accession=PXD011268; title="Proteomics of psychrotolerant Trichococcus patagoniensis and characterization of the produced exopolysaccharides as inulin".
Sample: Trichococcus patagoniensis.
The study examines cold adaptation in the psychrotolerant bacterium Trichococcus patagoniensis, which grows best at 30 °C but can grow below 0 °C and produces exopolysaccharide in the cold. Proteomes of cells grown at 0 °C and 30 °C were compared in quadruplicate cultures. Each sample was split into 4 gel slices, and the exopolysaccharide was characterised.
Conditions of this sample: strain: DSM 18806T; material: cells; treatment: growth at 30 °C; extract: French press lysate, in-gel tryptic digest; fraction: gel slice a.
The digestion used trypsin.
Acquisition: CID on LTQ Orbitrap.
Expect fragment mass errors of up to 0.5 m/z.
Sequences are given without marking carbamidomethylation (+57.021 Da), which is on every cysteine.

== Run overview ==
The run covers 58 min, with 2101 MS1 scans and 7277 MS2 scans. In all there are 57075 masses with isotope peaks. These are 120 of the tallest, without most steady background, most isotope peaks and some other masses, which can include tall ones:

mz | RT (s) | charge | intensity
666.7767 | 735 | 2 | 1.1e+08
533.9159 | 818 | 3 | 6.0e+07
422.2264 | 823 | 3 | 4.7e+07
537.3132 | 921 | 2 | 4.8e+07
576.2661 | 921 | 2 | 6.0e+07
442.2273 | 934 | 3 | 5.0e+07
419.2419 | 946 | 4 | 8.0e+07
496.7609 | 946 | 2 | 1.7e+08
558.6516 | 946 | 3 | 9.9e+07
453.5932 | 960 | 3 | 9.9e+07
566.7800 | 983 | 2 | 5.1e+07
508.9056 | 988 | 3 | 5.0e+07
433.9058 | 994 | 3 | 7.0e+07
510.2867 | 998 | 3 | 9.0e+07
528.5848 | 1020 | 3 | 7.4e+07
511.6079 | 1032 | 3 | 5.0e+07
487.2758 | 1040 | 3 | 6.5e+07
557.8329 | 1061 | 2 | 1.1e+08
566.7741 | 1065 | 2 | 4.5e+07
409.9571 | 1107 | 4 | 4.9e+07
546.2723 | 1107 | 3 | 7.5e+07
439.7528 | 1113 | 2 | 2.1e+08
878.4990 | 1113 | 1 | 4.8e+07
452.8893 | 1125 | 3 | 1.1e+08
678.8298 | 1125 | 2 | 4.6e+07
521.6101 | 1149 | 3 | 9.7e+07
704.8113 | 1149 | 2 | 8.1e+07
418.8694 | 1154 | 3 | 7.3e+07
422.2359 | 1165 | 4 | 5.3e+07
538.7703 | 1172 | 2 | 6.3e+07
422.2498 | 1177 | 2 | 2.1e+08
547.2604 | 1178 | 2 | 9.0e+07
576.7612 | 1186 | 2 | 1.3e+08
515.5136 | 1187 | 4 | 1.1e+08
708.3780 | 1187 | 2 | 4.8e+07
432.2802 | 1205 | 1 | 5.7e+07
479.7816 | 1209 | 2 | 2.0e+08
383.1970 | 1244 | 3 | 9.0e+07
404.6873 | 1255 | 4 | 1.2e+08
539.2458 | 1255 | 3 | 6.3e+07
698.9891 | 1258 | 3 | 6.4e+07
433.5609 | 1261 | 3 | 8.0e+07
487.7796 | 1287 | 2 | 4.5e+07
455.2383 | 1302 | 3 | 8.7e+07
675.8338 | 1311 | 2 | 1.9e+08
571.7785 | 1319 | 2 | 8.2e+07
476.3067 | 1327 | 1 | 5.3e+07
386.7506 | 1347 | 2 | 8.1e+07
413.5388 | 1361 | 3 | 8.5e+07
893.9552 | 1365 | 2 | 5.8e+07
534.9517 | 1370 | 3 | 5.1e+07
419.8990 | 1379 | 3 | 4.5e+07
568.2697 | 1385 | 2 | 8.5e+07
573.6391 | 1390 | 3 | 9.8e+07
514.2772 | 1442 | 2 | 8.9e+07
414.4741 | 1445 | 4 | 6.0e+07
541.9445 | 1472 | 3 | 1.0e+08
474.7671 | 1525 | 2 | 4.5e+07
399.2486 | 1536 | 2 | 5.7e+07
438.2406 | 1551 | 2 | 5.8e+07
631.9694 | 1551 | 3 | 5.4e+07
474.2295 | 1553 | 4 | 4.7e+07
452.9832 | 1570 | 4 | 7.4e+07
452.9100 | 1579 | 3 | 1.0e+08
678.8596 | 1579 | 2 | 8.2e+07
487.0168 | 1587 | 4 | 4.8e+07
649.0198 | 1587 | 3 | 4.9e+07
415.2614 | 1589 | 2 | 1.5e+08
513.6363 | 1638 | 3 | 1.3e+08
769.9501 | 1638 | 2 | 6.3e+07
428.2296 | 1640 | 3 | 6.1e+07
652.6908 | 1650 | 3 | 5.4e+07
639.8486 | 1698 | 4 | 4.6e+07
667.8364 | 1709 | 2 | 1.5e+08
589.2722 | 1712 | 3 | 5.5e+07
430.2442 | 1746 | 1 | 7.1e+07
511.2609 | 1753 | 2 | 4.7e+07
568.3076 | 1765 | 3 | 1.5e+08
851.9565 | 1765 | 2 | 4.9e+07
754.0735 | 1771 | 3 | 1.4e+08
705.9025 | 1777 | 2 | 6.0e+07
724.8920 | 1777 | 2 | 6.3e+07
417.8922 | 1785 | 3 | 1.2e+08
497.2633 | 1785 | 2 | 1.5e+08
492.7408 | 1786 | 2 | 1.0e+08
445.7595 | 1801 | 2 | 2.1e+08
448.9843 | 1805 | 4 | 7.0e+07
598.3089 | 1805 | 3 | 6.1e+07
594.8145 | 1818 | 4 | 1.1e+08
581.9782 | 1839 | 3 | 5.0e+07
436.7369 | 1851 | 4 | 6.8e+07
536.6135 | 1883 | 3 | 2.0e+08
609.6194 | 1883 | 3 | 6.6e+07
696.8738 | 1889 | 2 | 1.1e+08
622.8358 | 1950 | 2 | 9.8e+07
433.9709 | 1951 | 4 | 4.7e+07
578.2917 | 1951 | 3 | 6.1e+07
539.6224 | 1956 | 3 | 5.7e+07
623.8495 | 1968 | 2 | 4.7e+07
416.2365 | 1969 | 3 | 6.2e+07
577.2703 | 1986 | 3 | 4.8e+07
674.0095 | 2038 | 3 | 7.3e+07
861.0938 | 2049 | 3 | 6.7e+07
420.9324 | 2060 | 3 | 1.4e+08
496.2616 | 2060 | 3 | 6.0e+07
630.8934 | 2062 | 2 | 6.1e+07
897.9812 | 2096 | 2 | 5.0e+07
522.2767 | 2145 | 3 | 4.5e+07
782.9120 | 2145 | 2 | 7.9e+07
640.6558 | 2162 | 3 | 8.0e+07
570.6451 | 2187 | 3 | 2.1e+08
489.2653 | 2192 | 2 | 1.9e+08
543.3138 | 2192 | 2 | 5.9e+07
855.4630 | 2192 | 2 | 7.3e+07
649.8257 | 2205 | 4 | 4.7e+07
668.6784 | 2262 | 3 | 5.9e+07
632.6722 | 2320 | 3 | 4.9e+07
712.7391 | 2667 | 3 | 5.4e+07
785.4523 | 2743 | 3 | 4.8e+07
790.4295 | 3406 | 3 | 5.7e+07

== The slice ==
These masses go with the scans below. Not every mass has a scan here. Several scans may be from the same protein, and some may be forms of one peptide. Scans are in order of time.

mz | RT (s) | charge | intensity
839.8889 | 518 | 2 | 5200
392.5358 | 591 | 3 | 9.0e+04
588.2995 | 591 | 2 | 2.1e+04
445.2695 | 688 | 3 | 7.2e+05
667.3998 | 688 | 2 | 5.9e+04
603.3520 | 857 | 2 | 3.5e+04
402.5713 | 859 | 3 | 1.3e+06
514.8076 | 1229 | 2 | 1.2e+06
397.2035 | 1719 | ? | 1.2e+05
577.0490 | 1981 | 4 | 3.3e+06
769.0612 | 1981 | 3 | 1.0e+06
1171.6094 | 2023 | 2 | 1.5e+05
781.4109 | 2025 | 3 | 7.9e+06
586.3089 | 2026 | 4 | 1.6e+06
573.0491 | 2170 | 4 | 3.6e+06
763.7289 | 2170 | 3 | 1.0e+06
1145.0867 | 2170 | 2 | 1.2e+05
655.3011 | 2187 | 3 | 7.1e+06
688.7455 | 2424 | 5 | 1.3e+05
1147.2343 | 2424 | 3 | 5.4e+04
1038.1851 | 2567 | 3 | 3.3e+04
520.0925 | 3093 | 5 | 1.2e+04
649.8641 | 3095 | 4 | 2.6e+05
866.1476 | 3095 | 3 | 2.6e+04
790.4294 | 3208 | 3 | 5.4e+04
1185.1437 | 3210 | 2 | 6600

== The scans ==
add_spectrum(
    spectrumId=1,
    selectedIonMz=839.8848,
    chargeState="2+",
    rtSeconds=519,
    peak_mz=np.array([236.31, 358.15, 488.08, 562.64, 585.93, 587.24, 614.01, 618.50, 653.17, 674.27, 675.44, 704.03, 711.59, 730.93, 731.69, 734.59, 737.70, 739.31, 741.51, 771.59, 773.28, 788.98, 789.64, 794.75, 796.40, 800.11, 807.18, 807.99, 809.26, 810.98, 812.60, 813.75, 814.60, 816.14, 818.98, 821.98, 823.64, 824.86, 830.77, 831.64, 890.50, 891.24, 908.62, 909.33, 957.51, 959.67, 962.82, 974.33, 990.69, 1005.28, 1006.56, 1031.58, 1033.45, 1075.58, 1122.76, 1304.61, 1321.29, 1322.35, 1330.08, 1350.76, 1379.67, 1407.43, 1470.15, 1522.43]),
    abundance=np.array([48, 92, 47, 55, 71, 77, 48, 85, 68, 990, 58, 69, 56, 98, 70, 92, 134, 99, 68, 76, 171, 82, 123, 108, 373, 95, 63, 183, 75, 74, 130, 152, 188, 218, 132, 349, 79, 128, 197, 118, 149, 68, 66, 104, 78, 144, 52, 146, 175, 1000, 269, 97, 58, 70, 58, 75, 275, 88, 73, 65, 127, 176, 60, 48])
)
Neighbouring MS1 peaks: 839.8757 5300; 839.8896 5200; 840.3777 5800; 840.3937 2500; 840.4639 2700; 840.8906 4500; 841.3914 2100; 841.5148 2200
Identified fragments: 587.24 -> y6; 674.27 -> y7 +S; 974.33 -> y10 +GQN(deam); 1321.29 -> y13 +PSY; 739.31 -> y14(2+) +R; 796.40 -> y15(2+) +N; 358.15 -> b3 +SNR; 890.50 -> b8; 1005.28 -> b9 +N(deam); 1407.43 -> b14; 1304.61 -> y13-NH3; 830.77 -> parent-H2O(2+); 675.44 -> y7 isotope; 1322.35 -> y13 isotope
Sequences that fit: {"SNRPSYGQN(deam)SGGSNPR": "98%"}
Source protein: Translation initiation factor IF-2 (infB, A0A2T5IKA0)

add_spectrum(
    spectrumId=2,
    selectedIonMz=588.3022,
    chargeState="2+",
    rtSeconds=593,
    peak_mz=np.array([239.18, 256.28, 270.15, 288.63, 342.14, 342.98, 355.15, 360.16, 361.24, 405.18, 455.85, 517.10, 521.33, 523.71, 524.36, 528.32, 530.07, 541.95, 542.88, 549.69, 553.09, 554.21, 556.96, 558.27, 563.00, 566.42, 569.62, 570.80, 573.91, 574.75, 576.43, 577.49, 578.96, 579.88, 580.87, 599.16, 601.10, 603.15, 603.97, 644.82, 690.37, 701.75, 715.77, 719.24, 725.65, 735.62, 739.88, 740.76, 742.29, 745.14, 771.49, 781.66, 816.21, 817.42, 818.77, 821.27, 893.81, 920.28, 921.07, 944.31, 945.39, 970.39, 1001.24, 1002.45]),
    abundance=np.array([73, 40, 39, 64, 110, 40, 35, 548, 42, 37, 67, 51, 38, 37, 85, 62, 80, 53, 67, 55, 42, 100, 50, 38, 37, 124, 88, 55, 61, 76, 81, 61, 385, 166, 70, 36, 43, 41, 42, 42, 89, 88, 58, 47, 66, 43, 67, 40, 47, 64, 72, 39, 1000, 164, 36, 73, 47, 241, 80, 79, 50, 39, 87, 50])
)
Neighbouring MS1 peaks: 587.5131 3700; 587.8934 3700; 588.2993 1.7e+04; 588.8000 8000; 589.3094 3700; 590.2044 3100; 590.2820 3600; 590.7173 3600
Identified fragments: 360.16 -> y3 +QGR; 690.37 -> y6 +TND; 821.27 -> y7 +M; 920.28 -> y8 +V; 355.15 -> b3 +VRV; 816.21 -> b7; 944.31 -> b8 +Q; 1001.24 -> b9 +G; 342.14 -> y3-H2O; 239.18 -> b2-NH3; 578.96 -> parent-H2O(2+); 361.24 -> y3 isotope; 945.39 -> b8 isotope
Sequences that fit: {"VRVMTNDQGR": "99%"}
Source protein: Translation initiation factor IF-2 (infB, A0A2T5IKA0)

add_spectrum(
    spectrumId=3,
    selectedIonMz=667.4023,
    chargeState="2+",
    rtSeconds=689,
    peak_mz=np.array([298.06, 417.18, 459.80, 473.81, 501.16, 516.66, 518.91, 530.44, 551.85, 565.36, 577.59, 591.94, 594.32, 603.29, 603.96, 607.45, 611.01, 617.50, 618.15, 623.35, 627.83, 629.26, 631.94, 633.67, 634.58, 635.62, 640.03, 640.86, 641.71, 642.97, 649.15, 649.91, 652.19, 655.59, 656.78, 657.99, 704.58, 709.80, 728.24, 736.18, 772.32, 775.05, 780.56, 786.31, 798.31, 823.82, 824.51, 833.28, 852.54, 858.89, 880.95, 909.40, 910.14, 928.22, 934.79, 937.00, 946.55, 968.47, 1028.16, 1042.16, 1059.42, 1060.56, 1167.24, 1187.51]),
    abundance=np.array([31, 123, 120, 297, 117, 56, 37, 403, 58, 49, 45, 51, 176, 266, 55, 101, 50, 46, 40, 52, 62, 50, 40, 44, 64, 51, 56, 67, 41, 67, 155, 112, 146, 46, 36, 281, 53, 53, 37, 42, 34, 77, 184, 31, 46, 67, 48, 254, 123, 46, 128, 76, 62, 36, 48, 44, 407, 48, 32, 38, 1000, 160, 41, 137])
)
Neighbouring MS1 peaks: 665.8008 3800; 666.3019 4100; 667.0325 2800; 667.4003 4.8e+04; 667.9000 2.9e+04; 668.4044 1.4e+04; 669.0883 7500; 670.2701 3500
Identified fragments: 501.16 -> y4; 798.31 -> y7 +PAE; 833.28 -> b7; 417.18 -> b7(2+); 946.55 -> b8 +I; 473.81 -> b8(2+); 1059.42 -> b9 +I; 530.44 -> b9(2+); 1187.51 -> b10 +K; 594.32 -> b10(2+); 909.40 -> y8-H2O; 1060.56 -> b9 isotope
Sequences that fit: {"LHREPAEIIKK": "99%"}
Source protein: Translation initiation factor IF-2 (infB, A0A2T5IKA0)

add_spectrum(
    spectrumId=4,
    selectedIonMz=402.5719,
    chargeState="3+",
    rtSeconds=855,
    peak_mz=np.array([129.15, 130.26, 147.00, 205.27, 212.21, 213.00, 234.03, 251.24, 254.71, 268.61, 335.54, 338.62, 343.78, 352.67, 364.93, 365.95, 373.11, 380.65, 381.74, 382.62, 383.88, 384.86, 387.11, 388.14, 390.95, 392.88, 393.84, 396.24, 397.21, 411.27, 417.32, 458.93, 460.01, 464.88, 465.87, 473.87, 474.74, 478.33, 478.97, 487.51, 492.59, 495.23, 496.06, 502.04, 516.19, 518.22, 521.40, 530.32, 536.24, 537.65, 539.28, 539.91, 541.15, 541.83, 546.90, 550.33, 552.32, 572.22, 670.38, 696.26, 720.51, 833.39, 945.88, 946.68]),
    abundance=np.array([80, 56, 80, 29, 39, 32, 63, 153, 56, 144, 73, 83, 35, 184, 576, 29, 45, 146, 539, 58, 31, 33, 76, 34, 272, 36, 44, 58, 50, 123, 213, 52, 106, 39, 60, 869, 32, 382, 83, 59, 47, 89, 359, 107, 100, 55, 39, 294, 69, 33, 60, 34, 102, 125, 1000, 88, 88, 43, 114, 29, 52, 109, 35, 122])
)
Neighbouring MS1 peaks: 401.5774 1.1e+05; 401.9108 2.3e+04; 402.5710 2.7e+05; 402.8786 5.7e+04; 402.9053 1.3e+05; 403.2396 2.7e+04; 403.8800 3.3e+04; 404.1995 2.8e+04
Compared with scan 3, the neutral mass is about 128.10 Da lighter. Recurring here: that scan's b7, b7(2+), b8, b8(2+) and b9(2+). Shifted by that mass: that scan's y4 to 373.11 (y3 here), y7 to 670.38 (y6 here).
Identified fragments: 147.00 -> y1 +K; 373.11 -> y3 +II; 670.38 -> y6 +PAE; 478.33 -> y8(2+) +RE; 546.90 -> y9(2+) +H; 364.93 -> y9(3+); 251.24 -> b2 +LH; 536.24 -> b4 +RE; 268.61 -> b4(2+); 352.67 -> b6(2+) +PA; 833.39 -> b7 +E; 417.32 -> b7(2+); 946.68 -> b8 +I; 473.87 -> b8(2+); 530.32 -> b9(2+) +I; 129.15 -> y1-H2O; 518.22 -> b4-H2O
Sequences that fit: {"LHREPAEIIK": "99%"}
Source protein: Translation initiation factor IF-2 (infB, A0A2T5IKA0)

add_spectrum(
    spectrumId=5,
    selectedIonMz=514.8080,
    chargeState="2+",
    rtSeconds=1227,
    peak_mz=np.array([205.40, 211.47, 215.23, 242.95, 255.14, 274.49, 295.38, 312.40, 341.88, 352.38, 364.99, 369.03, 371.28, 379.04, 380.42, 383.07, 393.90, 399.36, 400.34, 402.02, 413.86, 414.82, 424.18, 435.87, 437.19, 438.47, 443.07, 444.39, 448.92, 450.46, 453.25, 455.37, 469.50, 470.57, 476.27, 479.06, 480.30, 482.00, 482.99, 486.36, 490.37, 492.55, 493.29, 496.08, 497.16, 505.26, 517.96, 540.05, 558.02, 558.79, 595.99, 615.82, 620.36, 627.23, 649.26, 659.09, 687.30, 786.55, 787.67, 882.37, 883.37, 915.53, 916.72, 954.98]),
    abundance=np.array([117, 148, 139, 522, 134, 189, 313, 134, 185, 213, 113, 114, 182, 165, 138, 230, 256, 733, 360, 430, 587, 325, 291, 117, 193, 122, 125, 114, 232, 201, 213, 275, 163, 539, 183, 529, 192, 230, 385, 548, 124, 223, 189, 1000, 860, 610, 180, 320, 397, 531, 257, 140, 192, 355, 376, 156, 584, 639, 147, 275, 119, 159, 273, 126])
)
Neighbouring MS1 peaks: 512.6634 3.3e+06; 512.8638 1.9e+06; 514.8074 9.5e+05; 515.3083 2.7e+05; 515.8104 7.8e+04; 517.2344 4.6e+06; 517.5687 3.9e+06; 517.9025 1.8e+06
Identified fragments: 402.02 -> y3 +RVK; 558.02 -> y5 +GV; 687.30 -> y6 +E; 786.55 -> y7 +V; 393.90 -> y7(2+); 915.53 -> y8 +E; 242.95 -> b2 +IE; 627.23 -> b6; 882.37 -> b8 +RV; 787.67 -> y7 isotope; 883.37 -> b8 isotope
Sequences that fit: {"IEVEGVRVK": "99%"}
Source protein: Translation initiation factor IF-2 (infB, A0A2T5IKA0)

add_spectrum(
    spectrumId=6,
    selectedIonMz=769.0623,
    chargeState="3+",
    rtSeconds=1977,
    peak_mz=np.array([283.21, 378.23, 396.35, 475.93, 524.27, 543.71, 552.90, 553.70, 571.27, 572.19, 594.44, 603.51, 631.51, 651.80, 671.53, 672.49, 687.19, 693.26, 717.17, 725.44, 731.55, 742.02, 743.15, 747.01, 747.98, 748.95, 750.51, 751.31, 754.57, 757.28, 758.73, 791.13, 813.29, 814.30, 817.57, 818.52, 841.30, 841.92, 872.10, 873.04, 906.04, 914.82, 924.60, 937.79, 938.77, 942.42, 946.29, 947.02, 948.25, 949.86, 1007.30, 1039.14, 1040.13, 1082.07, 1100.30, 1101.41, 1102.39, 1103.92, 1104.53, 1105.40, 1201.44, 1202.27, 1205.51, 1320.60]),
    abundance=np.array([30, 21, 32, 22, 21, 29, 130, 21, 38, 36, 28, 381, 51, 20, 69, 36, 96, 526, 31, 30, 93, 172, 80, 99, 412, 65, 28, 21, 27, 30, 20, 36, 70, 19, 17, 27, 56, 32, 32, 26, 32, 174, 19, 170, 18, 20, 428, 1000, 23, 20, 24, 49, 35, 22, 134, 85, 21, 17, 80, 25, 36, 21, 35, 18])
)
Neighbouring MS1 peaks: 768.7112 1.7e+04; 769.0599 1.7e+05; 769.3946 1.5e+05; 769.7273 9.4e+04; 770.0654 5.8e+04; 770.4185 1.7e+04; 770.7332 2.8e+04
Identified fragments: 524.27 -> y4; 742.02 -> y6 +AF; 813.29 -> y7 +A; 1007.30 -> y9 +GH; 1104.53 -> y10 +P; 552.90 -> y10(2+); 1205.51 -> y11 +T; 603.51 -> y11(2+); 1320.60 -> y12 +D; 717.17 -> y13(2+) +L; 841.30 -> y15(2+) +TF; 946.29 -> y17(2+) +PI; 1039.14 -> y19(2+) +GK; 693.26 -> y19(3+); 731.55 -> y20(3+) +D; 1100.30 -> b10; 1201.44 -> b11 +T; 747.01 -> b14(2+) +PGH; 937.79 -> y17-NH3(2+) or y17-H2O(2+); 743.15 -> y6 isotope; 814.30 -> y7 isotope; 1101.41 -> b10 isotope; 1105.40 -> y10 isotope; 1202.27 -> b11 isotope
Sequences that fit: {"IDGKPITFLDTPGHAAFTTM(ox)R": "99%"}
Source protein: Translation initiation factor IF-2 (infB, A0A2T5IKA0)

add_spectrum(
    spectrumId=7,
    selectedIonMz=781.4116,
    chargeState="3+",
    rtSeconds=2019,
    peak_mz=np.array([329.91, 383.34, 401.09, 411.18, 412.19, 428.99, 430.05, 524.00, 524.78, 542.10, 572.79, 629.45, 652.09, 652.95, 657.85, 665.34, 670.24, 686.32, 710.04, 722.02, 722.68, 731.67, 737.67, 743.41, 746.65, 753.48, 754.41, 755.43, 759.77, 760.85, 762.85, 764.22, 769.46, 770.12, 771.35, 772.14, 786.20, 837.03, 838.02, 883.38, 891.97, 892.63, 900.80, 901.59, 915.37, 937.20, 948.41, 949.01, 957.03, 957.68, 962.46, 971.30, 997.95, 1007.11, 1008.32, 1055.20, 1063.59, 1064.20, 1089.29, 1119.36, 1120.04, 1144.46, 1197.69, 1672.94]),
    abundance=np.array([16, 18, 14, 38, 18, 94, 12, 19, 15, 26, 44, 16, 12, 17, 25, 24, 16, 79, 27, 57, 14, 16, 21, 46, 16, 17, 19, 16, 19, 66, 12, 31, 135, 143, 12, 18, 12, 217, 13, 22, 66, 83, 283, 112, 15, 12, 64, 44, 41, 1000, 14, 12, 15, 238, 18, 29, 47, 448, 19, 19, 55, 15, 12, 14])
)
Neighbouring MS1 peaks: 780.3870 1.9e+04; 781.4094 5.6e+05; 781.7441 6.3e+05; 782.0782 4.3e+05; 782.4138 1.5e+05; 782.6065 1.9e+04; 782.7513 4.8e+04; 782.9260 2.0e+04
Identified fragments: 665.34 -> y6; 572.79 -> y10(2+); 657.85 -> y12(2+) +GI; 686.32 -> y13(2+) +G; 722.02 -> y14(2+) +A; 837.03 -> y16(2+) +TE; 900.80 -> y17(2+) +Q; 957.68 -> y18(2+) +I; 1007.11 -> y19(2+) +V; 1064.20 -> y20(2+) +N; 710.04 -> y20(3+); 428.99 -> b4; 542.10 -> b5 +I; 891.97 -> y17-H2O(2+); 948.41 -> y18-H2O(2+); 1055.20 -> y20-H2O(2+); 411.18 -> b4-H2O; 883.38 -> b8-NH3; 430.05 -> b4 isotope
Sequences that fit: {"NTNVIQTEAGGITQHIGAYQVK": "99%"}
Source protein: Translation initiation factor IF-2 (infB, A0A2T5IKA0)

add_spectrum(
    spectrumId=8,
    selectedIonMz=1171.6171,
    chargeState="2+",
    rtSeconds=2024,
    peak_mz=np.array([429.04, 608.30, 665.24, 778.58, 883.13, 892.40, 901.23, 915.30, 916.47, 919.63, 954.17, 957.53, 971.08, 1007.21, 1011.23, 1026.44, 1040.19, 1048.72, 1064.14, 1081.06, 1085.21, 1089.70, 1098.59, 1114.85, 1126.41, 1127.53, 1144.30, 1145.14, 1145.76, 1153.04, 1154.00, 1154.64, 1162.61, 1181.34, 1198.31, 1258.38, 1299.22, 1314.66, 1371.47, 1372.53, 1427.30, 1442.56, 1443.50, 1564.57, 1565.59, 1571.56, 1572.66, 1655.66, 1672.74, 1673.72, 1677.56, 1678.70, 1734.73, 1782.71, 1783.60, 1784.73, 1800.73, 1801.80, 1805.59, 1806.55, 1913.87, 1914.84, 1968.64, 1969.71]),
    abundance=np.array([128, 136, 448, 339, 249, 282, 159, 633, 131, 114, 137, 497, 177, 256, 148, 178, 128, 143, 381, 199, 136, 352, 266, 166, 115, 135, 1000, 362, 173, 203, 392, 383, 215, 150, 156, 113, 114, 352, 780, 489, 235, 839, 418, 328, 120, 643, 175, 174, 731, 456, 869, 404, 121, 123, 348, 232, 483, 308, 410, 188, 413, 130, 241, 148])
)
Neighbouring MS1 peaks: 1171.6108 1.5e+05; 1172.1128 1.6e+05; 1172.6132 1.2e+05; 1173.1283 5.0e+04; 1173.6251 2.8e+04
Same neutral mass as scan 7, in a different charge state and at about the same time. Recurring here: that scan's b4, y6, y17(2+), y18(2+), y19(2+) and y20(2+).
Identified fragments: 608.30 -> y5; 665.24 -> y6 +G; 915.30 -> y8 +HI; 1144.30 -> y10 +TQ; 1314.66 -> y12 +GI; 1371.47 -> y13 +G; 1442.56 -> y14 +A; 1571.56 -> y15 +E; 1672.74 -> y16 +T; 1800.73 -> y17 +Q; 901.23 -> y17(2+); 1913.87 -> y18 +I; 957.53 -> y18(2+); 1007.21 -> y19(2+) +V; 1064.14 -> y20(2+) +N; 1114.85 -> y21(2+) +T; 429.04 -> b4; 971.08 -> b9; 1085.21 -> b11 +GG; 1198.31 -> b12 +I; 1299.22 -> b13 +T; 1427.30 -> b14 +Q; 1564.57 -> b15 +H; 1677.56 -> b16 +I; 1734.73 -> b17 +G; 1805.59 -> b18 +A; 1968.64 -> b19 +Y; 1098.59 -> b21(2+) +QV; 1026.44 -> y9-NH3; 1126.41 -> y10-H2O; 1127.53 -> y10-NH3; 1655.66 -> y16-NH3; 1782.71 -> y17-H2O; 883.13 -> b8-NH3; 954.17 -> b9-NH3; 1011.23 -> b10-NH3; 1181.34 -> b12-NH3; 1162.61 -> parent-H2O(2+); 916.47 -> y8 isotope; 1145.14 -> y10 isotope; 1372.53 -> y13 isotope; 1443.50 -> y14 isotope; 1565.59 -> b15 isotope; 1572.66 -> y15 isotope; 1673.72 -> y16 isotope; 1678.70 -> b16 isotope; 1801.80 -> y17 isotope; 1806.55 -> b18 isotope; 1914.84 -> y18 isotope; 1969.71 -> b19 isotope
Sequences that fit: {"NTNVIQTEAGGITQHIGAYQVK": "99%"}
Source protein: Translation initiation factor IF-2 (infB, A0A2T5IKA0)

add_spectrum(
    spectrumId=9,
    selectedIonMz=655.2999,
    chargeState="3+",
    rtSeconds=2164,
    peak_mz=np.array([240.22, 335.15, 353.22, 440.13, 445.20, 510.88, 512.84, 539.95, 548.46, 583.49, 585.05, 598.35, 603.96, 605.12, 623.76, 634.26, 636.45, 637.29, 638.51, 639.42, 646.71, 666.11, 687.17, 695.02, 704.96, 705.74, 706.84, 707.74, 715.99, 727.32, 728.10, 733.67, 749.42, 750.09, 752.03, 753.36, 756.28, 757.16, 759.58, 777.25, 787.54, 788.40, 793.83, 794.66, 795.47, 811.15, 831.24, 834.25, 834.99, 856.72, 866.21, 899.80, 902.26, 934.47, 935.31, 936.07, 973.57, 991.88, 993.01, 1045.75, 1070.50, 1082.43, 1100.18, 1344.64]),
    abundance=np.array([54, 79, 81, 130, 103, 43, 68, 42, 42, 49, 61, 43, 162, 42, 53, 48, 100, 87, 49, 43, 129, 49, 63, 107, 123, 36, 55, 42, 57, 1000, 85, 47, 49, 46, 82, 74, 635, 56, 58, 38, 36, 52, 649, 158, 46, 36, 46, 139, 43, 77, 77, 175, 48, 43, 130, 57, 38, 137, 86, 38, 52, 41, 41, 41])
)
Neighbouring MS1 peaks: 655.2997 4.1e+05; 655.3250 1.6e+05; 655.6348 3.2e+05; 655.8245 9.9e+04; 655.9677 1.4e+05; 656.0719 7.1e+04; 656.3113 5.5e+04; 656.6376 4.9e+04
Identified fragments: no assignments
Sequences that fit: unidentified

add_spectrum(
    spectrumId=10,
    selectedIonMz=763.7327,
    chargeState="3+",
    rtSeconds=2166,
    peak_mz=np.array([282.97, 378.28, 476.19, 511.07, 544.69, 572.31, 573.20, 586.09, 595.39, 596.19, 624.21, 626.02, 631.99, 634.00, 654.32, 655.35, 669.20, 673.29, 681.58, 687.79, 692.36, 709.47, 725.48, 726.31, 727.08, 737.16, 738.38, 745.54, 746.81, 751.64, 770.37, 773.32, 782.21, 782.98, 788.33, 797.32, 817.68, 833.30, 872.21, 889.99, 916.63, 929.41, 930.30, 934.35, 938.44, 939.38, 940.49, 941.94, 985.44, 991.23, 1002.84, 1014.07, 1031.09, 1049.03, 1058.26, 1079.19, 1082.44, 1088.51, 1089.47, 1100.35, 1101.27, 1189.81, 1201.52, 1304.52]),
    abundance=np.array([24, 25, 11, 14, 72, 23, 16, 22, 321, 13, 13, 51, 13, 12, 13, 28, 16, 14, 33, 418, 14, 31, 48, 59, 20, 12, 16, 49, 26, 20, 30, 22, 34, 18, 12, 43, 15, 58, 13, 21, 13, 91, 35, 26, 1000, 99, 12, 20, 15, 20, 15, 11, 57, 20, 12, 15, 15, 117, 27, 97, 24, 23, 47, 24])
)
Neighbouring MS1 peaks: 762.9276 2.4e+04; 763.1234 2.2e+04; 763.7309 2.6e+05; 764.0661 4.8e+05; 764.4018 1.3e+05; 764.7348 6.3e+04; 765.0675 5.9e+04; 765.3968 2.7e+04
Relative to scan 6, this peptide measures about 15.99 Da lighter. The peaks in common include that scan's b10, b11 and b14(2+). Shifted by that mass, divided by the ion's charge: scan 6's y6 to 726.31, y7 to 797.32, y9 to 991.23, y10(2+) to 544.69, y11(2+) to 595.39.
Identified fragments: 655.35 -> y5; 726.31 -> y6 +A; 797.32 -> y7 +A; 934.35 -> y8 +H; 991.23 -> y9 +G; 544.69 -> y10(2+) +P; 595.39 -> y11(2+) +T; 1304.52 -> y12 +D; 833.30 -> y15(2+) +TFL; 889.99 -> y16(2+) +I; 938.44 -> y17(2+) +P; 1031.09 -> y19(2+) +GK; 687.79 -> y19(3+); 725.48 -> b7; 1100.35 -> b10 +FLD; 1201.52 -> b11 +T; 746.81 -> b14(2+) +PGH; 941.94 -> b18(2+); 929.41 -> y17-H2O(2+); 1049.03 -> b20-H2O(2+); 1088.51 -> y10 or y20(2+); 1101.27 -> b10 isotope
Sequences that fit: {"IDGKPITFLDTPGHAAFTTMR": "99%"}
Source protein: Translation initiation factor IF-2 (infB, A0A2T5IKA0)

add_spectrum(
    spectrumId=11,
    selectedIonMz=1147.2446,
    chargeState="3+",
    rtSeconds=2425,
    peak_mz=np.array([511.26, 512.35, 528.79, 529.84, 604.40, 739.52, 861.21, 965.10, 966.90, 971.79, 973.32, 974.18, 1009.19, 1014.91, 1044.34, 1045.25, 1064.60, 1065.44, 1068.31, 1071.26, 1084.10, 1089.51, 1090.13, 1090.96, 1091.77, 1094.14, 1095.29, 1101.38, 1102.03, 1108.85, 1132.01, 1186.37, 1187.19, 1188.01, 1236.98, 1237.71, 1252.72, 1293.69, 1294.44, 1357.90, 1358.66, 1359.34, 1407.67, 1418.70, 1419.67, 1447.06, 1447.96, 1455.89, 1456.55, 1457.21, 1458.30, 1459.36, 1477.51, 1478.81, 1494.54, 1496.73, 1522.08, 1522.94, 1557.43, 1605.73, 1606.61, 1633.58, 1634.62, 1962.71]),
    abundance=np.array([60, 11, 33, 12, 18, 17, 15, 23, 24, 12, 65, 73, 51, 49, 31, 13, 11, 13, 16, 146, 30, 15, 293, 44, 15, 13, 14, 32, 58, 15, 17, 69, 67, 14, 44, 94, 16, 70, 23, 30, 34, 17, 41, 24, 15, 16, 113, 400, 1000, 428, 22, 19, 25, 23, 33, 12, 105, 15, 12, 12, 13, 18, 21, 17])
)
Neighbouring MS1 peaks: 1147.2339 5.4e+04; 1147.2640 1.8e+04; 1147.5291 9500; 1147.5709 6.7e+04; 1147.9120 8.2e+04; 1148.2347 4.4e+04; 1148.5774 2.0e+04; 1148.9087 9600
Identified fragments: 1044.34 -> y19(2+); 1102.03 -> y20(2+) +N; 1236.98 -> y23(2+) +TGL; 1293.69 -> y24(2+) +I; 1358.66 -> y25(2+) +E; 1407.67 -> y26(2+) +V; 1456.55 -> y27(2+) +P; 1522.08 -> y28(2+) +M; 1014.91 -> y28(3+); 1071.26 -> y30(3+) +PA; 1634.62 -> y31(2+) +G; 1090.13 -> y31(3+); 1418.70 -> b28(2+); 511.26 -> b6-H2O; 512.35 -> b6-H2O isotope
Sequences that fit: {"TAGPAMPVEITGLNAAPQAGDHFVVFEDEKTAR": "99%"}
Source protein: Translation initiation factor IF-2 (infB, A0A2T5IKA0)

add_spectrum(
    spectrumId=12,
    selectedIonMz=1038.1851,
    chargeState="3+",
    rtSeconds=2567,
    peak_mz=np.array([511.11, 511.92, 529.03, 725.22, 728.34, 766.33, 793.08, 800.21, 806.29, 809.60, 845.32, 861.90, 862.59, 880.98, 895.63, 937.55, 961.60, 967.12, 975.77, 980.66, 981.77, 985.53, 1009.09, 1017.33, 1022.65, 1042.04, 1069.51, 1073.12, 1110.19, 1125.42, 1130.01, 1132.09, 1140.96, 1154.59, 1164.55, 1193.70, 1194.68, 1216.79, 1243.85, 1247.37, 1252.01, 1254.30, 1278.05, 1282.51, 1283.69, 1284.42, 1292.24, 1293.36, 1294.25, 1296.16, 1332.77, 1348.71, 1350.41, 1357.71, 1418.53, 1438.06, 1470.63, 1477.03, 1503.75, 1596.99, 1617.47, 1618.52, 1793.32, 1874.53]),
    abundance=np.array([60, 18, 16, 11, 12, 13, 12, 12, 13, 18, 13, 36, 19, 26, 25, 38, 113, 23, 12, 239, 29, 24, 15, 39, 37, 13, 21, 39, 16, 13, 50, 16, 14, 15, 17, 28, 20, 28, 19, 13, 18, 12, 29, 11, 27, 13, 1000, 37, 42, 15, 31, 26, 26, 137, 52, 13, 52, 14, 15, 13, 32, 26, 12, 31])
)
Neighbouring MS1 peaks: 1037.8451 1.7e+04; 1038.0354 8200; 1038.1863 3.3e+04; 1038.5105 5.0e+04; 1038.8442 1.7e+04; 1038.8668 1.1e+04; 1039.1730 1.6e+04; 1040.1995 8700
Identified fragments: 937.55 -> y17(2+); 1022.65 -> y19(2+) +GL; 1073.12 -> y20(2+) +T; 1130.01 -> y21(2+) +I; 1292.24 -> y24(2+) +PVE; 861.90 -> y24(3+); 1357.71 -> y25(2+) +M; 961.60 -> y27(3+) +PA; 1470.63 -> y28(2+) +G; 980.66 -> y28(3+); 1348.71 -> y25-H2O(2+); 511.11 -> b6-H2O; 511.92 -> b6-H2O isotope
Sequences that fit: {"TAGPAMPVEITGLNAAPQAGDHFVVFEDEK isolated at M+1": "98%"}
Source protein: Translation initiation factor IF-2 (infB, A0A2T5IKA0)

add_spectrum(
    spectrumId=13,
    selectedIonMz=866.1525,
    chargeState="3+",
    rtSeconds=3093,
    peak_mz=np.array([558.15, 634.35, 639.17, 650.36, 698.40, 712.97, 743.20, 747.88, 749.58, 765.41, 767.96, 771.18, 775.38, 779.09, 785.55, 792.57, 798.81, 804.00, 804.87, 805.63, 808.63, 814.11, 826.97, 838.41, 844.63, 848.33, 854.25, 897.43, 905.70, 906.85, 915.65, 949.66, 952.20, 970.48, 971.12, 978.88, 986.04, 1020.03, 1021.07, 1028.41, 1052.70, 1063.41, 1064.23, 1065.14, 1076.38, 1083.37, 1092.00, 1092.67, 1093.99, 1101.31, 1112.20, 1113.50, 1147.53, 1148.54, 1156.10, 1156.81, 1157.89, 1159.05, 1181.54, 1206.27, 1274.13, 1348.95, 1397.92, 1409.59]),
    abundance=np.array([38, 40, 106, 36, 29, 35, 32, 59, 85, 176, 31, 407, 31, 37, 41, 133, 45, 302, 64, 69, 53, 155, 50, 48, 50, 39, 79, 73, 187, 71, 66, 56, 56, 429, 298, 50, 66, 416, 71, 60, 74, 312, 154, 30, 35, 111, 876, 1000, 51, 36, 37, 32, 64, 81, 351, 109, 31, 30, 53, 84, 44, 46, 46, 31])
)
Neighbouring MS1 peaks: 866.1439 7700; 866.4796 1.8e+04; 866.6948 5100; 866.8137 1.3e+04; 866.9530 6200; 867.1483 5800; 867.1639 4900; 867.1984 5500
Identified fragments: 915.65 -> y8; 1156.81 -> y10 +KI; 1397.92 -> y12 +LQ; 814.11 -> y15(2+) +AAS; 1063.41 -> y20(2+); 1092.00 -> y21(2+) +G; 1156.10 -> y22(2+) +Q; 771.18 -> y22(3+); 1083.37 -> y21-H2O(2+); 639.17 -> b7-H2O; 905.70 -> b18(2+) or y17(2+); 970.48 -> b10 or y18(2+); 1020.03 -> b20(2+) or y19(2+); 1157.89 -> y10 isotope
Sequences that fit: {"ADVQGSVEALAASLQKIEVEGVRVK": "99%"}
Source protein: Translation initiation factor IF-2 (infB, A0A2T5IKA0)

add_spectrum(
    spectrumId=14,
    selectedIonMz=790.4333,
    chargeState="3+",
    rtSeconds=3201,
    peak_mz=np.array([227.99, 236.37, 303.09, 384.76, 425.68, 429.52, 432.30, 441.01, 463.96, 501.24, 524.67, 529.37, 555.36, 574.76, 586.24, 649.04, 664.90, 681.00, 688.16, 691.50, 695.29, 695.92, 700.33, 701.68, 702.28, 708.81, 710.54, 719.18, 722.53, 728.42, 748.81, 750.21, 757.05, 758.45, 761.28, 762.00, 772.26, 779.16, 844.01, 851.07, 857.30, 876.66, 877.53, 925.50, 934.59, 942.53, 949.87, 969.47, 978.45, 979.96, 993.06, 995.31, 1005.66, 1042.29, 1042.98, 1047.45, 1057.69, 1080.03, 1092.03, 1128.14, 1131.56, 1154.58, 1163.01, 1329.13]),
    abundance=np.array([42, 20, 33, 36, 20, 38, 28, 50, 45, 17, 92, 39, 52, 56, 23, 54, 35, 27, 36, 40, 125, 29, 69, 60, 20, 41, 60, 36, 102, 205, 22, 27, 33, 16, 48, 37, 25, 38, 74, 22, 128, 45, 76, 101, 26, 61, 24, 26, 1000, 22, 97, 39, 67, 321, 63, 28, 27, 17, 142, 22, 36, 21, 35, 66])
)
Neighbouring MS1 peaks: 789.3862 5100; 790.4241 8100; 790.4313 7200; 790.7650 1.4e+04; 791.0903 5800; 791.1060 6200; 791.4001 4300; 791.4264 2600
Against scan 13, this peptide measures about 227.16 Da lighter. Moved by the same mass, divided by the ion's charge: that scan's y15(2+) to 700.33 (y13(2+) here), y21(2+) to 978.45 (y19(2+) here), y22(2+) to 1042.29 (y20(2+) here), y22(3+) to 695.29 (y20(3+) here).
Identified fragments: 1057.69 -> y9; 664.90 -> y12(2+) +ASL; 700.33 -> y13(2+) +A; 757.05 -> y14(2+) +L; 978.45 -> y19(2+); 1042.29 -> y20(2+) +Q; 695.29 -> y20(3+); 1092.03 -> y21(2+) +V; 728.42 -> y21(3+); 722.53 -> y21-H2O(3+); 857.30 -> b9 or y16(2+)
Sequences that fit: {"ADVQGSVEALAASLQKIEVEGVR": "90%"}
Source protein: Translation initiation factor IF-2 (infB, A0A2T5IKA0)

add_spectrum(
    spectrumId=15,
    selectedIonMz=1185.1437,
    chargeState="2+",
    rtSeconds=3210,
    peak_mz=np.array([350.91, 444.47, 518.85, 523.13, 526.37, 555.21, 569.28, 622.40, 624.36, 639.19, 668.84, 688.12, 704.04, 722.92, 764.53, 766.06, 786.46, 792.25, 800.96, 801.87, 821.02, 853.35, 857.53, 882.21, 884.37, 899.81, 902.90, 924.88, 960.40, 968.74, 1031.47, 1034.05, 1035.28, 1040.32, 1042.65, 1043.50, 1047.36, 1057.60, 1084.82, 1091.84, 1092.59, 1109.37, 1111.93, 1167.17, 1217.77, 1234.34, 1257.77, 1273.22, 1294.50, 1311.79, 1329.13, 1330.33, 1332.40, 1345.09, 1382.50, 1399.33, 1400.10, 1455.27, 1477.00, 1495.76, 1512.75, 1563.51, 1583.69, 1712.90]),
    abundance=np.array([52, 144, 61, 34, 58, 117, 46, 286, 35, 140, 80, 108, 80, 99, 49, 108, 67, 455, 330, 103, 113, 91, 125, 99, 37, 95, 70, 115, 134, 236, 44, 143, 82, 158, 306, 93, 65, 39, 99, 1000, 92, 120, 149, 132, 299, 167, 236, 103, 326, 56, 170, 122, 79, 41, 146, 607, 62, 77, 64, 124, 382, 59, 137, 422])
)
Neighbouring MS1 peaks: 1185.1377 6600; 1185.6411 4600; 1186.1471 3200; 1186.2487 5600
Same neutral mass as scan 14, in a different charge state and at about the same time. Shared peaks include that scan's y9, y20(2+) and y21(2+).
Identified fragments: 688.12 -> y6; 1057.60 -> y9 +QKI; 1257.77 -> y11 +SL; 1399.33 -> y13 +AA; 1512.75 -> y14 +L; 1583.69 -> y15 +A; 792.25 -> y15(2+); 1712.90 -> y16 +E; 1042.65 -> y20(2+); 1091.84 -> y21(2+) +V; 786.46 -> b8; 1311.79 -> y12-NH3; 1495.76 -> y14-NH3; 639.19 -> b7-H2O; 1294.50 -> b14-H2O
Sequences that fit: {"ADVQGSVEALAASLQKIEVEGVR": "99%"}
Source protein: Translation initiation factor IF-2 (infB, A0A2T5IKA0)

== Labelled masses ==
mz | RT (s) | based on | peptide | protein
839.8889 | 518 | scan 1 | SNRPSYGQN(deam)SGGSNPR | infB
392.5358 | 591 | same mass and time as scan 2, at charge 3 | VRVMTNDQGR | infB
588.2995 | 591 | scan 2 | VRVMTNDQGR | infB
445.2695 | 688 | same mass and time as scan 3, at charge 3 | LHREPAEIIKK | infB
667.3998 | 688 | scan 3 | LHREPAEIIKK | infB
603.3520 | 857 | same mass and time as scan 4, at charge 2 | LHREPAEIIK | infB
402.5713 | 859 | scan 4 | LHREPAEIIK | infB
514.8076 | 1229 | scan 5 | IEVEGVRVK | infB
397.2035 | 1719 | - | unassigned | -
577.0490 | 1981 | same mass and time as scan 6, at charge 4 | IDGKPITFLDTPGHAAFTTM(ox)R | infB
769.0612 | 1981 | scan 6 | IDGKPITFLDTPGHAAFTTM(ox)R | infB
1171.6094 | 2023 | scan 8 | NTNVIQTEAGGITQHIGAYQVK | infB
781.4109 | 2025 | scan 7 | NTNVIQTEAGGITQHIGAYQVK | infB
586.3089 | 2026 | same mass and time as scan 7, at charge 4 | NTNVIQTEAGGITQHIGAYQVK | infB
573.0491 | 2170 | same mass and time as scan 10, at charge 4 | IDGKPITFLDTPGHAAFTTMR | infB
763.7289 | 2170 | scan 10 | IDGKPITFLDTPGHAAFTTMR | infB
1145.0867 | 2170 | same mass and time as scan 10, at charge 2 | IDGKPITFLDTPGHAAFTTMR | infB
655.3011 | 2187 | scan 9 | unassigned | -
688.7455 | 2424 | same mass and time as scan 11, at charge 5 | TAGPAMPVEITGLNAAPQAGDHFVVFEDEKTAR | infB
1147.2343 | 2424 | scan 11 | TAGPAMPVEITGLNAAPQAGDHFVVFEDEKTAR | infB
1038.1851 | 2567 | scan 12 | TAGPAMPVEITGLNAAPQAGDHFVVFEDEK isolated at M+1 | infB
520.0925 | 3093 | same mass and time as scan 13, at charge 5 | ADVQGSVEALAASLQKIEVEGVRVK | infB
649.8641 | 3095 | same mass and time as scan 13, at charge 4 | ADVQGSVEALAASLQKIEVEGVRVK | infB
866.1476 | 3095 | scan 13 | ADVQGSVEALAASLQKIEVEGVRVK | infB
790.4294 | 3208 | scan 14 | ADVQGSVEALAASLQKIEVEGVR | infB
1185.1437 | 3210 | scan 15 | ADVQGSVEALAASLQKIEVEGVR | infB

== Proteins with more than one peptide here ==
- Scans 1, 2, 3, 4, 5, 6, 7, 8, 10, 11, 12, 13, 14 and 15: 11 peptides of Translation initiation factor IF-2 (infB, A0A2T5IKA0). These scans cover residues 180-195, 253-263, 343-385, 536-545, 549-581 and 625-649 of its 817 residues.